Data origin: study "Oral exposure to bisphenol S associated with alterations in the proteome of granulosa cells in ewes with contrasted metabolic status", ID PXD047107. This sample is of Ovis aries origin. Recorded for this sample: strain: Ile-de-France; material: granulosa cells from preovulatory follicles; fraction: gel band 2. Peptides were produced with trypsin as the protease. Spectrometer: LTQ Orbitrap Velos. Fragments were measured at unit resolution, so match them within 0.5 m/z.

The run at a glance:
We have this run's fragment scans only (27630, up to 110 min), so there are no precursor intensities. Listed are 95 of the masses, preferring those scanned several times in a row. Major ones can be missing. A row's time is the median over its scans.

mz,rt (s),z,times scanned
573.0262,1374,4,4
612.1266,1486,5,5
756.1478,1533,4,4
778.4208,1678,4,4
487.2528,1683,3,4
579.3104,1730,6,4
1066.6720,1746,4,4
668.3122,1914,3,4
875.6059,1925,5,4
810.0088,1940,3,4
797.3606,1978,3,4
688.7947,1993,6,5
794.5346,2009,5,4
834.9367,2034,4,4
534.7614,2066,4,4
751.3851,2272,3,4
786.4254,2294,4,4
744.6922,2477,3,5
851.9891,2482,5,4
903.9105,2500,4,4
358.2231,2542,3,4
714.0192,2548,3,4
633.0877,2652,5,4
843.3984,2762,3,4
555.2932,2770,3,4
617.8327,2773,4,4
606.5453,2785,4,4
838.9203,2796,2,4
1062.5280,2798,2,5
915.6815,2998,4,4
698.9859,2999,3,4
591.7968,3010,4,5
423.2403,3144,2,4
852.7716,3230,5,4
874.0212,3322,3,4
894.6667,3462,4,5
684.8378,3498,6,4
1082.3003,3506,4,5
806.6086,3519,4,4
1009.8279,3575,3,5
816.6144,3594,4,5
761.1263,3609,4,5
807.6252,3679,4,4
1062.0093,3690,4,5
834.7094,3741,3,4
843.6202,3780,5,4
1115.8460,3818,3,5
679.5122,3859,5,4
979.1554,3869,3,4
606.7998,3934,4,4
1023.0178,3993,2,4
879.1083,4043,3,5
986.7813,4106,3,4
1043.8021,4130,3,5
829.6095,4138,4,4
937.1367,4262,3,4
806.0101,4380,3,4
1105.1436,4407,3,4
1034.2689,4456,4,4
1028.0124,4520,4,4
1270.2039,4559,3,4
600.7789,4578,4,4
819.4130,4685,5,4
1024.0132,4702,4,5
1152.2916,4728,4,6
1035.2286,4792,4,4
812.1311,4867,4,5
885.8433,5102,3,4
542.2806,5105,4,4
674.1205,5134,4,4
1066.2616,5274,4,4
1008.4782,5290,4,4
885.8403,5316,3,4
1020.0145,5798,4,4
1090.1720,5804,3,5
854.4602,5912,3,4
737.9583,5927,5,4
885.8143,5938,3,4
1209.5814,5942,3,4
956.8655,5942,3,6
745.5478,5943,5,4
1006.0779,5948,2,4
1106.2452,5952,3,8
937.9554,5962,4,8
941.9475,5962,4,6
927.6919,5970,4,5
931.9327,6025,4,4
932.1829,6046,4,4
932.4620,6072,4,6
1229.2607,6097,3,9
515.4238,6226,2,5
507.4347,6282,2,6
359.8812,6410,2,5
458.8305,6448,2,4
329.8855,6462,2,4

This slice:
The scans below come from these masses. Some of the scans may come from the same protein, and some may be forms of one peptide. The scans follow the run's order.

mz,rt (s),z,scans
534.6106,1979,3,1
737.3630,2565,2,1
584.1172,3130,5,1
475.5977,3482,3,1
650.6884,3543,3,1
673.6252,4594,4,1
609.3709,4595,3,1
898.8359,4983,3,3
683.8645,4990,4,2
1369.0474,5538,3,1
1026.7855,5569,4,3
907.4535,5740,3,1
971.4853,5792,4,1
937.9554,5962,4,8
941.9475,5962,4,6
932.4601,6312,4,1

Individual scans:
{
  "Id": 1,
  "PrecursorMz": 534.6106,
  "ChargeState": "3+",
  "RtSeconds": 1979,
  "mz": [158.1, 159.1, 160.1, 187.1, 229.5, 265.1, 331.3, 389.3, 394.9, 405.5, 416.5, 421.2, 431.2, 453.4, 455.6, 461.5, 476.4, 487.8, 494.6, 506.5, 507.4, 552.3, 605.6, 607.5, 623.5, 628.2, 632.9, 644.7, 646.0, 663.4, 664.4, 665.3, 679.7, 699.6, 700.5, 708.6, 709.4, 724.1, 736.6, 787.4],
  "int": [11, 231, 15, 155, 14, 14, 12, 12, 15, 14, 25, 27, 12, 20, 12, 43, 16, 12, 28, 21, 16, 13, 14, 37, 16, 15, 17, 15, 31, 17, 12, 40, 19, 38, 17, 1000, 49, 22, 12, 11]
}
Possible identities:
1) SVSDYEGKLSNFKK, 99%
From: Protein disulfide-isomerase (JEQ12_002549, A0A835ZYF0)
Ion assignments:
  461.5 y8++
  607.5 y10++
  665.3 y11++
  708.6 y12++
  187.1 b2
  159.1 a2

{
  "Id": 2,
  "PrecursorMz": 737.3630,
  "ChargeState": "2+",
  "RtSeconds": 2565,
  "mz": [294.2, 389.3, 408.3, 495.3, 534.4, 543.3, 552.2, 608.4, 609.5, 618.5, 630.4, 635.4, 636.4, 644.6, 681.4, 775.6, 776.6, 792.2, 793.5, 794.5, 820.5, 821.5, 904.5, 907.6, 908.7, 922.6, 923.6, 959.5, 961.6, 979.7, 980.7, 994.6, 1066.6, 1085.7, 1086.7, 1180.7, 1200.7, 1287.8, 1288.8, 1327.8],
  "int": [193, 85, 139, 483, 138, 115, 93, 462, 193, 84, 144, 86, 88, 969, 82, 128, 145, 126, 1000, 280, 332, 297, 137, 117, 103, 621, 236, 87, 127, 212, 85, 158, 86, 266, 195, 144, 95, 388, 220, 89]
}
Possible identities:
1) SVSDYEGKLSNFK, 99%
From: Protein disulfide-isomerase (JEQ12_002549, A0A835ZYF0)
Ion assignments:
  294.2 y2
  408.3 y3
  495.3 y4
  608.4 y5
  793.5 y7
  922.6 y8
  1085.7 y9
  543.3 y9++
  1200.7 y10
  1287.8 y11
  644.6 y11++
  389.3 b4
  552.2 b5
  681.4 b6
  979.7 b9
  1066.6 b10
  1180.7 b11
  1327.8 b12
  775.6 y7-H2O
  776.6 y7-NH3
  904.5 y8-H2O
  635.4 y11-H2O++
  961.6 b9-H2O
  534.4 b5-H2O or y9-H2O++
  609.5 y5 M+1
  794.5 y7 M+1
  923.6 y8 M+1
  980.7 b9 M+1
  1086.7 y9 M+1
  1288.8 y11 M+1

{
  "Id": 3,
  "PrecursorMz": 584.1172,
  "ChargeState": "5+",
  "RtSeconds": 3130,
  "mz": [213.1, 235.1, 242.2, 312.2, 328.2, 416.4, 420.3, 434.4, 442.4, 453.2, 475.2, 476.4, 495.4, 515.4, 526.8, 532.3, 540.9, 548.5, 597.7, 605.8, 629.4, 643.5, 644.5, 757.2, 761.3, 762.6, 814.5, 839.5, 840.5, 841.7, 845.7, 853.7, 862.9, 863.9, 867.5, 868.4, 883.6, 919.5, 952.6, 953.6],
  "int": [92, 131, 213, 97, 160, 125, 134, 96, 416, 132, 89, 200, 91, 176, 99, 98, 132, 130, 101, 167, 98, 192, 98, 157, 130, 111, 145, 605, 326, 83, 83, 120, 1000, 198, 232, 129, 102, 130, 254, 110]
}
Possible identities:
1) IKPHLM(ox)SQELPDDWDKQPVKVLVGK, 90%
From: Protein disulfide-isomerase (JEQ12_002549, A0A835ZYF0)
Ion assignments:
  416.4 y4
  515.4 y5
  643.5 y6
  839.5 y8
  548.5 y10++
  862.9 y15++
  242.2 b2
  540.9 b9++
  476.4 b4 or b8++
  644.5 y6 M+1
  840.5 y8 M+1

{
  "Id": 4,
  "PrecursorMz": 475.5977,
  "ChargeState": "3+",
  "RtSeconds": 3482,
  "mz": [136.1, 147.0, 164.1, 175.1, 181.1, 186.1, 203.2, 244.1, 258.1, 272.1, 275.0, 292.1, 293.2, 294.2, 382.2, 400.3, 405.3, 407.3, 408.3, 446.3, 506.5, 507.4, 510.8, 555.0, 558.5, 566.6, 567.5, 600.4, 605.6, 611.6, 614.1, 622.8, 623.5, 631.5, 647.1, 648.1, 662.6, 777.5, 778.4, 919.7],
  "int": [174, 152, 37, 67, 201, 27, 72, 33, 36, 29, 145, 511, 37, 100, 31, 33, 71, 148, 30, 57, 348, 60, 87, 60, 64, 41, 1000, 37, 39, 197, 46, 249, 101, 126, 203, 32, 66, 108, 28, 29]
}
Possible identities:
1) YQLDKDGVVLFK, 99%
From: Protein disulfide-isomerase (JEQ12_002549, A0A835ZYF0)
Ion assignments:
  147.0 y1
  294.2 y2
  407.3 y3
  506.5 y4
  605.6 y5
  662.6 y6
  777.5 y7
  510.8 y9++
  567.5 y10++
  292.1 b2
  405.3 b3
  382.2 b6++
  919.7 b8
  566.6 b10++
  275.0 b2-NH3
  622.8 y11-H2O++ or y11-NH3++
  136.1 imm Y
  408.3 y3 M+1
  507.4 y4 M+1
  778.4 y7 M+1

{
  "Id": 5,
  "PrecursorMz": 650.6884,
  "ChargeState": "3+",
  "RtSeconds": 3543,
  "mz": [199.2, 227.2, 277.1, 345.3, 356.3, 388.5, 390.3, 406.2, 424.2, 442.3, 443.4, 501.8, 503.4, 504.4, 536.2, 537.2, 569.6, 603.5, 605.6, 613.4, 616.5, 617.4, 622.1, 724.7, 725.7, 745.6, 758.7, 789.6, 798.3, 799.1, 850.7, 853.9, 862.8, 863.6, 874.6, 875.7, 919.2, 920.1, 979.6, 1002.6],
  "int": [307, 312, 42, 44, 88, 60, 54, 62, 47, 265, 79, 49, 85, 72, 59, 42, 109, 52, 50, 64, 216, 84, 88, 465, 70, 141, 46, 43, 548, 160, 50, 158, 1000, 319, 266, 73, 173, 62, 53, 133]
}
Possible identities:
1) ILEFFGLKKEEC(pam)PAVR, 90%
From: Protein disulfide-isomerase (JEQ12_002549, A0A835ZYF0)
Ion assignments:
  345.3 y3
  442.3 y4
  616.5 y5
  745.6 y6
  874.6 y7
  1002.6 y8
  501.8 y8++
  724.7 y12++
  798.3 y13++
  862.8 y14++
  919.2 y15++
  227.2 b2
  356.3 b3
  503.4 b4
  603.5 b10++
  569.6 y14-H2O+++
  199.2 a2
  853.9 y14-H2O++ or y14-NH3++
  443.4 y4 M+1
  617.4 y5 M+1
  875.7 y7 M+1

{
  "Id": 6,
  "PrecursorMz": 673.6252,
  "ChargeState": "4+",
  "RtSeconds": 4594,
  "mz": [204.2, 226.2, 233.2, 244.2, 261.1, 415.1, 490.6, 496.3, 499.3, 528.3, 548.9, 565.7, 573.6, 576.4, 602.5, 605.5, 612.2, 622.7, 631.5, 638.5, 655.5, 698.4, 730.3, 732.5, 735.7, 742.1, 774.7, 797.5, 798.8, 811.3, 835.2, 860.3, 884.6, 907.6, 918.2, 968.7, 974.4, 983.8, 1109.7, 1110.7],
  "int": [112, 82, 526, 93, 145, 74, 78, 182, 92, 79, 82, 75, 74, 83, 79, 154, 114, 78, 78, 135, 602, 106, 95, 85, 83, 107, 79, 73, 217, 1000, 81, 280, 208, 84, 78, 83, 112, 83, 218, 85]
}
Possible identities:
1) IFGGEIKTHILLFLPKSVSDYEGK, 99%
From: Protein disulfide-isomerase (JEQ12_002549, A0A835ZYF0)
Ion assignments:
  204.2 y2
  496.3 y4
  698.4 y6
  797.5 y7
  884.6 y8
  1109.7 y10
  612.2 y11++
  742.1 y13++
  798.8 y14++
  974.4 y17++
  730.3 y19+++
  811.3 y22+++
  860.3 y23+++
  261.1 b2
  983.8 b9
  548.9 b10++
  605.5 b11++
  735.7 b13++
  233.2 a2
  1110.7 y10 M+1

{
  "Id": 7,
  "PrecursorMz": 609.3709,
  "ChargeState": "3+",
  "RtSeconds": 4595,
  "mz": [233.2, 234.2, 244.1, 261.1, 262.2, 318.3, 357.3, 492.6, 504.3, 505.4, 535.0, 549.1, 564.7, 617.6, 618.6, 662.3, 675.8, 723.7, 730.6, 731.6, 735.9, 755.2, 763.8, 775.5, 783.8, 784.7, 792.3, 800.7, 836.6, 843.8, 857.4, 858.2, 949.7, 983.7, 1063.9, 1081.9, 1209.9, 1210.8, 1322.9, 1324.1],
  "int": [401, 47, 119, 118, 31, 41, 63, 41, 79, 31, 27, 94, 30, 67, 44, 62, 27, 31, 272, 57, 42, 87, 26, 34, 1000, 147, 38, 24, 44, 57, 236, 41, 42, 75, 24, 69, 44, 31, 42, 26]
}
Relative to scan 6, this peptide measures about 865.38 Da lighter. The peaks in common include scan 6's b2, b9, b10++ and b13++. Shifted by that mass: that scan's y10 to 244.1 (y2 here).
Possible identities:
1) IFGGEIKTHILLFLPK, 99%
From: Protein disulfide-isomerase (JEQ12_002549, A0A835ZYF0)
Ion assignments:
  244.1 y2
  730.6 y6
  843.8 y7
  1081.9 y9
  755.2 y13++
  783.8 y14++
  857.4 y15++
  261.1 b2
  318.3 b3
  983.7 b9
  492.6 b9++
  549.1 b10++
  735.9 b13++
  792.3 b14++
  233.2 a2
  731.6 y6 M+1

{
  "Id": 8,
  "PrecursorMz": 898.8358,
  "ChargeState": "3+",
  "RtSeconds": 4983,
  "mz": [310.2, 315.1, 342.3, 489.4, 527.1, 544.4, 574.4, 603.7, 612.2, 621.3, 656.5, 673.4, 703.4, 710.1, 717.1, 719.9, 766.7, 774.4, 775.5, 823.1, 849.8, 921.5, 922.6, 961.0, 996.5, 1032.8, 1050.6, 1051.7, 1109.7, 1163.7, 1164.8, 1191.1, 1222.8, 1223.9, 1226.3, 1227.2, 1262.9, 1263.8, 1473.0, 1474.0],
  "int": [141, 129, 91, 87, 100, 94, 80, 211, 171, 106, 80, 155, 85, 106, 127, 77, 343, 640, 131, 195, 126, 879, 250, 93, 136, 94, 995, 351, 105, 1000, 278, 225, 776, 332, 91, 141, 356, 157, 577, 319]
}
Possible identities:
1) LLDFIKHNQLPLVIEFTEQTAPK, 99%
From: Protein disulfide-isomerase (JEQ12_002549, A0A835ZYF0)
Ion assignments:
  315.1 y3
  544.4 y5
  673.4 y6
  774.4 y7
  921.5 y8
  1050.6 y9
  1163.7 y10
  1262.9 y11
  1473.0 y13
  342.3 b3
  489.4 b4
  1109.7 b9
  1222.8 b10
  612.2 b10++
  717.1 b12++
  766.7 b13++
  823.1 b14++
  961.0 b16++
  1191.1 b20++
  1226.3 b21++
  656.5 y6-NH3
  574.4 a5
  775.5 y7 M+1
  922.6 y8 M+1
  1051.7 y9 M+1
  1164.8 y10 M+1
  1223.9 b10 M+1
  1263.8 y11 M+1
  1474.0 y13 M+1

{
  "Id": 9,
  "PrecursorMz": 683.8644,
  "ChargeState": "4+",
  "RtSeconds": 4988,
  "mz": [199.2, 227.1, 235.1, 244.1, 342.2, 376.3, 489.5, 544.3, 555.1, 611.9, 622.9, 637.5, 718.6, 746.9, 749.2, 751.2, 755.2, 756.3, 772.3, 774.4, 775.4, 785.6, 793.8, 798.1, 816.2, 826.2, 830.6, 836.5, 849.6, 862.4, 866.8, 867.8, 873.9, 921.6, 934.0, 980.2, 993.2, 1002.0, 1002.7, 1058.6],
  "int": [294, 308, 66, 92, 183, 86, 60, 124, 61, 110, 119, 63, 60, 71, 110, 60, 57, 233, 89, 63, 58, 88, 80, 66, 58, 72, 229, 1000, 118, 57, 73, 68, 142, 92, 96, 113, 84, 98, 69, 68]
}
Compared with scan 8, the neutral mass is about 37.94 Da heavier. Recurring here: that scan's b3, b4, b10++, y5, y7 and y8. Shifted by that mass, divided by the ion's charge: that scan's b16++ to 980.2.
Possible identities:
1) LLDFIKHNQLPLVIEFTEQTAPK + a calcium ion in place of two protons (+37.947 Da) (site open), 90%
From: Protein disulfide-isomerase (JEQ12_002549, A0A835ZYF0)
Ion assignments:
  244.1 y2
  544.3 y5
  774.4 y7
  921.6 y8
  1002.0 y17++
  798.1 y20+++
  836.5 y21+++
  873.9 y22+++
  227.1 b2
  342.2 b3
  489.5 b4
  611.9 b10++
  980.2 b16++
  746.9 y13-H2O++
  993.2 y17-H2O++
  849.6 b7-H2O
  199.2 a2
  756.3 y7-H2O or y13++

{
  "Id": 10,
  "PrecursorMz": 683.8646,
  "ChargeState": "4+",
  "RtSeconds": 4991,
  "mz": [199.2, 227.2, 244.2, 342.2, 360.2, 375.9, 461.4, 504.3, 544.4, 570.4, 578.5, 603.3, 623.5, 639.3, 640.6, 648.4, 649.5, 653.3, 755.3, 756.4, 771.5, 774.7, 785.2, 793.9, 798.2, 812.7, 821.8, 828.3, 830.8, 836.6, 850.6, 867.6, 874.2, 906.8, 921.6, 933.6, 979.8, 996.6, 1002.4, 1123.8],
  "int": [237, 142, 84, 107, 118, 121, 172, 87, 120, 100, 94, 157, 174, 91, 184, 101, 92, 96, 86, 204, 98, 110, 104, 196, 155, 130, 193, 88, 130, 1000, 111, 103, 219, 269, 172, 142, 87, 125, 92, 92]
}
Same precursor as scan 9 and at about the same time. Recurring here: scan 9's b3, y2, y5, y7, y8, y17++, y20+++ and y22+++.
Possible identities:
1) LLDFIKHNQLPLVIEFTEQTAPK, carrying a calcium ion in place of two protons (+37.947 Da) at an undetermined site, 90%
From: Protein disulfide-isomerase (JEQ12_002549, A0A835ZYF0)
Ion assignments:
  244.2 y2
  544.4 y5
  774.7 y7
  921.6 y8
  812.7 y14++
  933.6 y16++
  1002.4 y17++
  798.2 y20+++
  874.2 y22+++
  227.2 b2
  342.2 b3
  867.6 b7
  906.8 b15++
  850.6 b7-NH3
  199.2 a2
  461.4 y8++ or a4
  756.4 y13++ or y7-H2O

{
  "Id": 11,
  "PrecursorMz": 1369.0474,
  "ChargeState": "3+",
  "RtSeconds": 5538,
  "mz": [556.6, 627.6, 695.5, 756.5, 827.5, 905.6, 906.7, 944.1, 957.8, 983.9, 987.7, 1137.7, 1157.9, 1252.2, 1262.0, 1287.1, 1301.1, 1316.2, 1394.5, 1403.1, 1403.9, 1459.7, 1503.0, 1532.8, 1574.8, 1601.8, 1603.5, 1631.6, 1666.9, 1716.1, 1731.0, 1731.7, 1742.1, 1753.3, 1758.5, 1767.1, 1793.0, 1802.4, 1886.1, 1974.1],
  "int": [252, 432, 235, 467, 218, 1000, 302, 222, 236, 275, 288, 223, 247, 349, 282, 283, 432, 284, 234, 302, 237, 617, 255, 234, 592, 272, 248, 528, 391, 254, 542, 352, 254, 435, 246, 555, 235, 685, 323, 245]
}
Possible identities:
1) QFLLAAEAIDDIPFGITSN(deam)SDVFSKYQLDKDGVVLFK, 30%
2) QFLLAAEAIDDIPFGITSNSDVFSKYQ(deam)LDKDGVVLFK, 25%
3) something unlisted, 45%
Same sequence; the site is what is uncertain.
From: Protein disulfide-isomerase (JEQ12_002549, A0A835ZYF0), if the peptide is right
Ion assignments under the best match:
  905.6 y8
  1262.0 y11
  1886.1 y16
  1403.1 y25++
  1459.7 y26++
  1574.8 y28++
  1631.6 y29++
  1666.9 y30++
  1731.7 y31++
  1767.1 y32++
  1802.4 y33++
  957.8 b9
  1601.8 b15
  1394.5 y25-H2O++
  756.5 b7-NH3
  827.5 b8-NH3
  1742.1 b32-H2O++
  906.7 y8 M+1

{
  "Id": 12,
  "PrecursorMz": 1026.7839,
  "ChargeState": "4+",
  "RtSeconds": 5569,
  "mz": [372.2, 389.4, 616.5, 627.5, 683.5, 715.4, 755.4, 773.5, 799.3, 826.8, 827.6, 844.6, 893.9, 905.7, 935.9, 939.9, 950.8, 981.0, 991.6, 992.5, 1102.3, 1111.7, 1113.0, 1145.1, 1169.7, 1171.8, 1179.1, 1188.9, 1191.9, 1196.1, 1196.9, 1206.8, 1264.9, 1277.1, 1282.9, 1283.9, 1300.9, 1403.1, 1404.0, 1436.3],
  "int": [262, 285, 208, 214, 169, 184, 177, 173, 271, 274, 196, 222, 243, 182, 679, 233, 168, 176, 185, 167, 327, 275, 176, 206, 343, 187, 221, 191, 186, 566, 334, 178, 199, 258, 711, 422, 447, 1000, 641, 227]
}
Possible identities:
1) QFLLAAEAIDDIPFGITSNSDVFSKYQLDKDGVVLFK, 90%
From: Protein disulfide-isomerase (JEQ12_002549, A0A835ZYF0)
Ion assignments:
  905.7 y8
  1145.1 y20++
  1196.1 y21++
  1403.1 y25++
  935.9 y25+++
  1111.7 y30+++
  773.5 b7
  844.6 b8
  1300.9 b12
  372.2 b3-NH3
  627.5 b6-NH3
  755.4 b7-H2O
  1169.7 b11-H2O
  1282.9 b12-H2O
  616.5 a6
  389.4 b3 or y3-H2O
  1283.9 b12-H2O M+1

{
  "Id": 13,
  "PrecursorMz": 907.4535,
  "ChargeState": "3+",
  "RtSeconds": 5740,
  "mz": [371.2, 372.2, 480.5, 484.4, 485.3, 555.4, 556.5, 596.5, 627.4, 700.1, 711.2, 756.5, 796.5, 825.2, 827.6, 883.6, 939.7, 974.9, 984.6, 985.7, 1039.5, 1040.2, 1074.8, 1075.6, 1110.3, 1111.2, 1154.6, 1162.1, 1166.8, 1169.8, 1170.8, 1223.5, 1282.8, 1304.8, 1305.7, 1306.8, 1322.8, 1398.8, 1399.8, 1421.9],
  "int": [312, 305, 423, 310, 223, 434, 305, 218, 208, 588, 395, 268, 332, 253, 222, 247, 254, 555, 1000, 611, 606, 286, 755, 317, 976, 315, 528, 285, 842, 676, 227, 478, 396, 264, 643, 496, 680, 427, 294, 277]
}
Possible identities:
1) QFLLAAEAIDDIPFGITSNSDVFSK with a sodium ion in place of a proton (+21.982 Da); the site is not settled, 90%
From: Protein disulfide-isomerase (JEQ12_002549, A0A835ZYF0)
Ion assignments:
  480.5 y4
  796.5 y7
  883.6 y8
  984.6 y9
  1154.6 y11
  1398.8 y13
  700.1 y13++
  825.2 y15++
  974.9 y18++
  1039.5 y19++
  1074.8 y20++
  1110.3 y21++
  1166.8 y22++
  1223.5 y23++
  1322.8 b12
  627.4 b6-NH3
  827.6 b8-NH3
  1304.8 b12-H2O
  756.5 y14++ or b7-NH3
  985.7 y9 M+1
  1399.8 y13 M+1

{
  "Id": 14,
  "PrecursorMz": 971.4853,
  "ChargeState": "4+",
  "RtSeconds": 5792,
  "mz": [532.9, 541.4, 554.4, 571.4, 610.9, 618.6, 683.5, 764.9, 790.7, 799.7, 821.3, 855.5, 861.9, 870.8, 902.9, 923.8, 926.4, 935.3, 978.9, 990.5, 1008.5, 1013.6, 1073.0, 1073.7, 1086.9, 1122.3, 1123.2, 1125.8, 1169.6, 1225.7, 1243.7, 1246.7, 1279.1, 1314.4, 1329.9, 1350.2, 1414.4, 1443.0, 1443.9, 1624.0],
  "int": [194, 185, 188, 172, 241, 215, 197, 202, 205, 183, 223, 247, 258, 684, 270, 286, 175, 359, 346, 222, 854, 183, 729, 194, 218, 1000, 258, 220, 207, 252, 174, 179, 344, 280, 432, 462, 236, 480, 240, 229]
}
Possible identities:
1) RTGPAASTLSDGAAAEALVESSEVAVIGFFKDVESDSAK, 90%
From: Protein disulfide-isomerase (JEQ12_002549, A0A835ZYF0)
Ion assignments:
  1125.8 y10
  1329.9 y12
  1443.0 y13
  1008.5 y19++
  1073.0 y20++
  1122.3 y21++
  1279.1 y24++
  1314.4 y25++
  554.4 b6
  855.5 b9
  764.9 b17++
  821.3 b18++
  870.8 b19++
  935.3 b20++
  1086.9 b23++
  1246.7 b38+++
  1624.0 b18-NH3
  861.9 b19-H2O++
  926.4 b20-H2O++
  978.9 b21++ or y9
  1443.9 y13 M+1

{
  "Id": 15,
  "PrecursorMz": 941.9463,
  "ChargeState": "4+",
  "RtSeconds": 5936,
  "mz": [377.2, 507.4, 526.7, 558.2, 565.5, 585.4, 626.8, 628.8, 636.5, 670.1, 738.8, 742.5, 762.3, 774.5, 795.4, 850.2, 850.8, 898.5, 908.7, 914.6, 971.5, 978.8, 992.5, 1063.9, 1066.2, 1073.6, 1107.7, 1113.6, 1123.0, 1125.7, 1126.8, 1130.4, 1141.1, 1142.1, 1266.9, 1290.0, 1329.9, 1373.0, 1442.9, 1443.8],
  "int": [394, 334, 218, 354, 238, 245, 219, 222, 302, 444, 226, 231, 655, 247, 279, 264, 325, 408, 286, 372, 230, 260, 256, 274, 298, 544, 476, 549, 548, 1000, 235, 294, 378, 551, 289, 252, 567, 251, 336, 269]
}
Possible identities:
1) TGPAASTLSDGAAAEALVESSEVAVIGFFKDVESDSAK with a calcium ion in place of two protons (+37.947 Da); the site is not settled, 40%
2) something unlisted, 60%
From: Protein disulfide-isomerase (JEQ12_002549, A0A835ZYF0), if the peptide is right
Ion assignments:
  507.4 y5
  636.5 y6
  978.8 y9
  1125.7 y10
  1329.9 y12
  1442.9 y13
  1141.1 y21++
  1107.7 y10-H2O
  1126.8 y10 M+1
  1443.8 y13 M+1

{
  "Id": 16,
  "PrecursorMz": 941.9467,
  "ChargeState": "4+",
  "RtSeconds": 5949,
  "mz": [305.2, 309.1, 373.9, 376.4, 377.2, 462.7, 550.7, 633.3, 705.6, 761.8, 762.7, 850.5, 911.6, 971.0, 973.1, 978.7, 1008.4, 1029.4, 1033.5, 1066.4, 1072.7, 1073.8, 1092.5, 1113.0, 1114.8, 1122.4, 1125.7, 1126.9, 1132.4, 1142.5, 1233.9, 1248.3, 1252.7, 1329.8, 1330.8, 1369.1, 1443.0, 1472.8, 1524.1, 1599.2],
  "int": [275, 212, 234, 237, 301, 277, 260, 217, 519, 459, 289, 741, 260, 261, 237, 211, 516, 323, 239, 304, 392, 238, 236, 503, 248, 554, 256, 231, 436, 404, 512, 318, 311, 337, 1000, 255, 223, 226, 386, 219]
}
Possible identities:
1) TGPAASTLSDGAAAEALVESSEVAVIGFFKDVESDSAK, carrying a calcium ion in place of two protons (+37.947 Da) at an undetermined site, 40%
2) something unlisted, 60%
From: Protein disulfide-isomerase (JEQ12_002549, A0A835ZYF0), if the peptide is right
Ion assignments:
  305.2 y3
  850.5 y8
  978.7 y9
  1125.7 y10
  1329.8 y12
  1443.0 y13
  1008.4 y19++
  1072.7 y20++
  1122.4 y21++
  1369.1 y26++
  1029.4 b12
  705.6 b16++
  309.1 b4-H2O
  1126.9 y10 M+1

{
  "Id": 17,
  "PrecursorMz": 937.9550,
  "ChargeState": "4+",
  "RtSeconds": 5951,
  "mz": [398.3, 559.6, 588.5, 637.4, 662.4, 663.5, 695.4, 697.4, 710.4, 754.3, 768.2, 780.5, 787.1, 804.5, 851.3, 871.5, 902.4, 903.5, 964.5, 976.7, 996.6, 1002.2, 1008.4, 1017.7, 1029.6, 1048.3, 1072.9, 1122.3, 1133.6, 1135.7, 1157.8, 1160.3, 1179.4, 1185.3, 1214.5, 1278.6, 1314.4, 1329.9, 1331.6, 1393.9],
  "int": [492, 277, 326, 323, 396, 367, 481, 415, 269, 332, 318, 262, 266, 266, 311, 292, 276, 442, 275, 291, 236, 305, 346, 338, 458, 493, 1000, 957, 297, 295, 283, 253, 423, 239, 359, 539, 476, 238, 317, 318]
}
Possible identities:
1) TGPAASTLSDGAAAEALVESSEVAVIGFFKDVESDSAK + a sodium ion in place of a proton (+21.982 Da) (site open), 40%
2) something unlisted, 60%
From: Protein disulfide-isomerase (JEQ12_002549, A0A835ZYF0), if the peptide is right
Ion assignments:
  1329.9 y12
  964.5 y18++
  1008.4 y19++
  1072.9 y20++
  1122.3 y21++
  1214.5 y23++
  1278.6 y24++
  1314.4 y25++
  1017.7 y30+++
  398.3 b5
  902.4 b20-H2O++

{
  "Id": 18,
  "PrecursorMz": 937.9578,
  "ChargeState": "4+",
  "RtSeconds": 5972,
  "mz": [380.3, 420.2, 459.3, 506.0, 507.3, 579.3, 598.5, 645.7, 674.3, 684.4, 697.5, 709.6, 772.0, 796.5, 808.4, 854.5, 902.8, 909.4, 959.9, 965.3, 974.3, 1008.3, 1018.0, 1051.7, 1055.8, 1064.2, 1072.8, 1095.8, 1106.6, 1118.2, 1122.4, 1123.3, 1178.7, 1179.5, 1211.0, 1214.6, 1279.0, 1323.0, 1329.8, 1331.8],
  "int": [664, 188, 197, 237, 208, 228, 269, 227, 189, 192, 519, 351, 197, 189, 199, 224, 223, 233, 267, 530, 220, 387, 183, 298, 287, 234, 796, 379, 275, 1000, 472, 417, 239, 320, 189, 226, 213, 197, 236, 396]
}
Possible identities:
1) TGPAASTLSDGAAAEALVESSEVAVIGFFKDVESDSAK + a sodium ion in place of a proton (+21.982 Da) (site open), 40%
2) something unlisted, 60%
From: Protein disulfide-isomerase (JEQ12_002549, A0A835ZYF0), if the peptide is right
Ion assignments:
  420.2 y4
  507.3 y5
  1329.8 y12
  1008.3 y19++
  1072.8 y20++
  1122.4 y21++
  1178.7 y22++
  1279.0 y24++
  1018.0 y30+++
  1118.2 y33+++
  1051.7 b12
  1323.0 b15
  697.5 b16++
  1211.0 b26++
  380.3 b5-H2O
  902.8 b20-H2O++
  1095.8 b24-H2O++

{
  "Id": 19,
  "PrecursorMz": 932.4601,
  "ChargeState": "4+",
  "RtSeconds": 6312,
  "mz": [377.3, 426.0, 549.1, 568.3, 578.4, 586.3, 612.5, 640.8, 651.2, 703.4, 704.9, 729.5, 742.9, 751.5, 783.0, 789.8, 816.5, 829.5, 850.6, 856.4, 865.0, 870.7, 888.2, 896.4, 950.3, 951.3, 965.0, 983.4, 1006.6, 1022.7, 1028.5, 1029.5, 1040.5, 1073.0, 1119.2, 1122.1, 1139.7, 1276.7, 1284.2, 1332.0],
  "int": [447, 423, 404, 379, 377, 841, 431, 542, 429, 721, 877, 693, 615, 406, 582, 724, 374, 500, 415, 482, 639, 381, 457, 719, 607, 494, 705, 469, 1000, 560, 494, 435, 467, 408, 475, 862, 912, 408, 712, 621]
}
Possible identities:
1) TGPAASTLSDGAAAEALVESSEVAVIGFFKDVESDSAK, 60%
2) something unlisted, 40%
From: Protein disulfide-isomerase (JEQ12_002549, A0A835ZYF0), if the peptide is right
Ion assignments:
  850.6 y8
  1073.0 y20++
  1122.1 y21++
  586.3 b7

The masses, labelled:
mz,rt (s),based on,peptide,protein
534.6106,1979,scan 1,SVSDYEGKLSNFKK,Protein disulfide-isomerase (A0A835ZYF0)
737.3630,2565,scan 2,SVSDYEGKLSNFK,Protein disulfide-isomerase (A0A835ZYF0)
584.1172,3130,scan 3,IKPHLM(ox)SQELPDDWDKQPVKVLVGK,Protein disulfide-isomerase (A0A835ZYF0)
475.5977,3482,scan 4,YQLDKDGVVLFK,Protein disulfide-isomerase (A0A835ZYF0)
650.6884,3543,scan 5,ILEFFGLKKEEC(pam)PAVR,Protein disulfide-isomerase (A0A835ZYF0)
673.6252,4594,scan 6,IFGGEIKTHILLFLPKSVSDYEGK,Protein disulfide-isomerase (A0A835ZYF0)
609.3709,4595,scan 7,IFGGEIKTHILLFLPK,Protein disulfide-isomerase (A0A835ZYF0)
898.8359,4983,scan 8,LLDFIKHNQLPLVIEFTEQTAPK,Protein disulfide-isomerase (A0A835ZYF0)
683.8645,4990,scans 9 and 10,LLDFIKHNQLPLVIEFTEQTAPK + a calcium ion in place of two protons (+37.947 Da) (site open),Protein disulfide-isomerase (A0A835ZYF0)
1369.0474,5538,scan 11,QFLLAAEAIDDIPFGITSN(deam)SDVFSKYQLDKDGVVLFK (only a guess),"Protein disulfide-isomerase (A0A835ZYF0), if the peptide is right"
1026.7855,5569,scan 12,QFLLAAEAIDDIPFGITSNSDVFSKYQLDKDGVVLFK,Protein disulfide-isomerase (A0A835ZYF0)
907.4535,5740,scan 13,QFLLAAEAIDDIPFGITSNSDVFSK + a sodium ion in place of a proton (+21.982 Da) (site open),Protein disulfide-isomerase (A0A835ZYF0)
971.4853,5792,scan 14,RTGPAASTLSDGAAAEALVESSEVAVIGFFKDVESDSAK,Protein disulfide-isomerase (A0A835ZYF0)
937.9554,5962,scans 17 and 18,"TGPAASTLSDGAAAEALVESSEVAVIGFFKDVESDSAK and a sodium ion in place of a proton (+21.982 Da), position not fixed by the fragments (only a guess)","Protein disulfide-isomerase (A0A835ZYF0), if the peptide is right"
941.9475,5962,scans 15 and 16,"TGPAASTLSDGAAAEALVESSEVAVIGFFKDVESDSAK plus a calcium ion in place of two protons (+37.947 Da), site not determined (only a guess)","Protein disulfide-isomerase (A0A835ZYF0), if the peptide is right"
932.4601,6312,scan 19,TGPAASTLSDGAAAEALVESSEVAVIGFFKDVESDSAK (uncertain),"Protein disulfide-isomerase (A0A835ZYF0), if the peptide is right"

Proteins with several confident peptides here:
- Scans 1, 2, 3, 4, 5, 6, 7, 8, 9, 10, 12, 13 and 14: 11 peptides of Protein disulfide-isomerase (JEQ12_002549, A0A835ZYF0). These scans cover residues 134-209, 227-279, 303-318 and 353-377 of its 813 residues. Scans 11, 15, 16, 17, 18 and 19 may belong here too.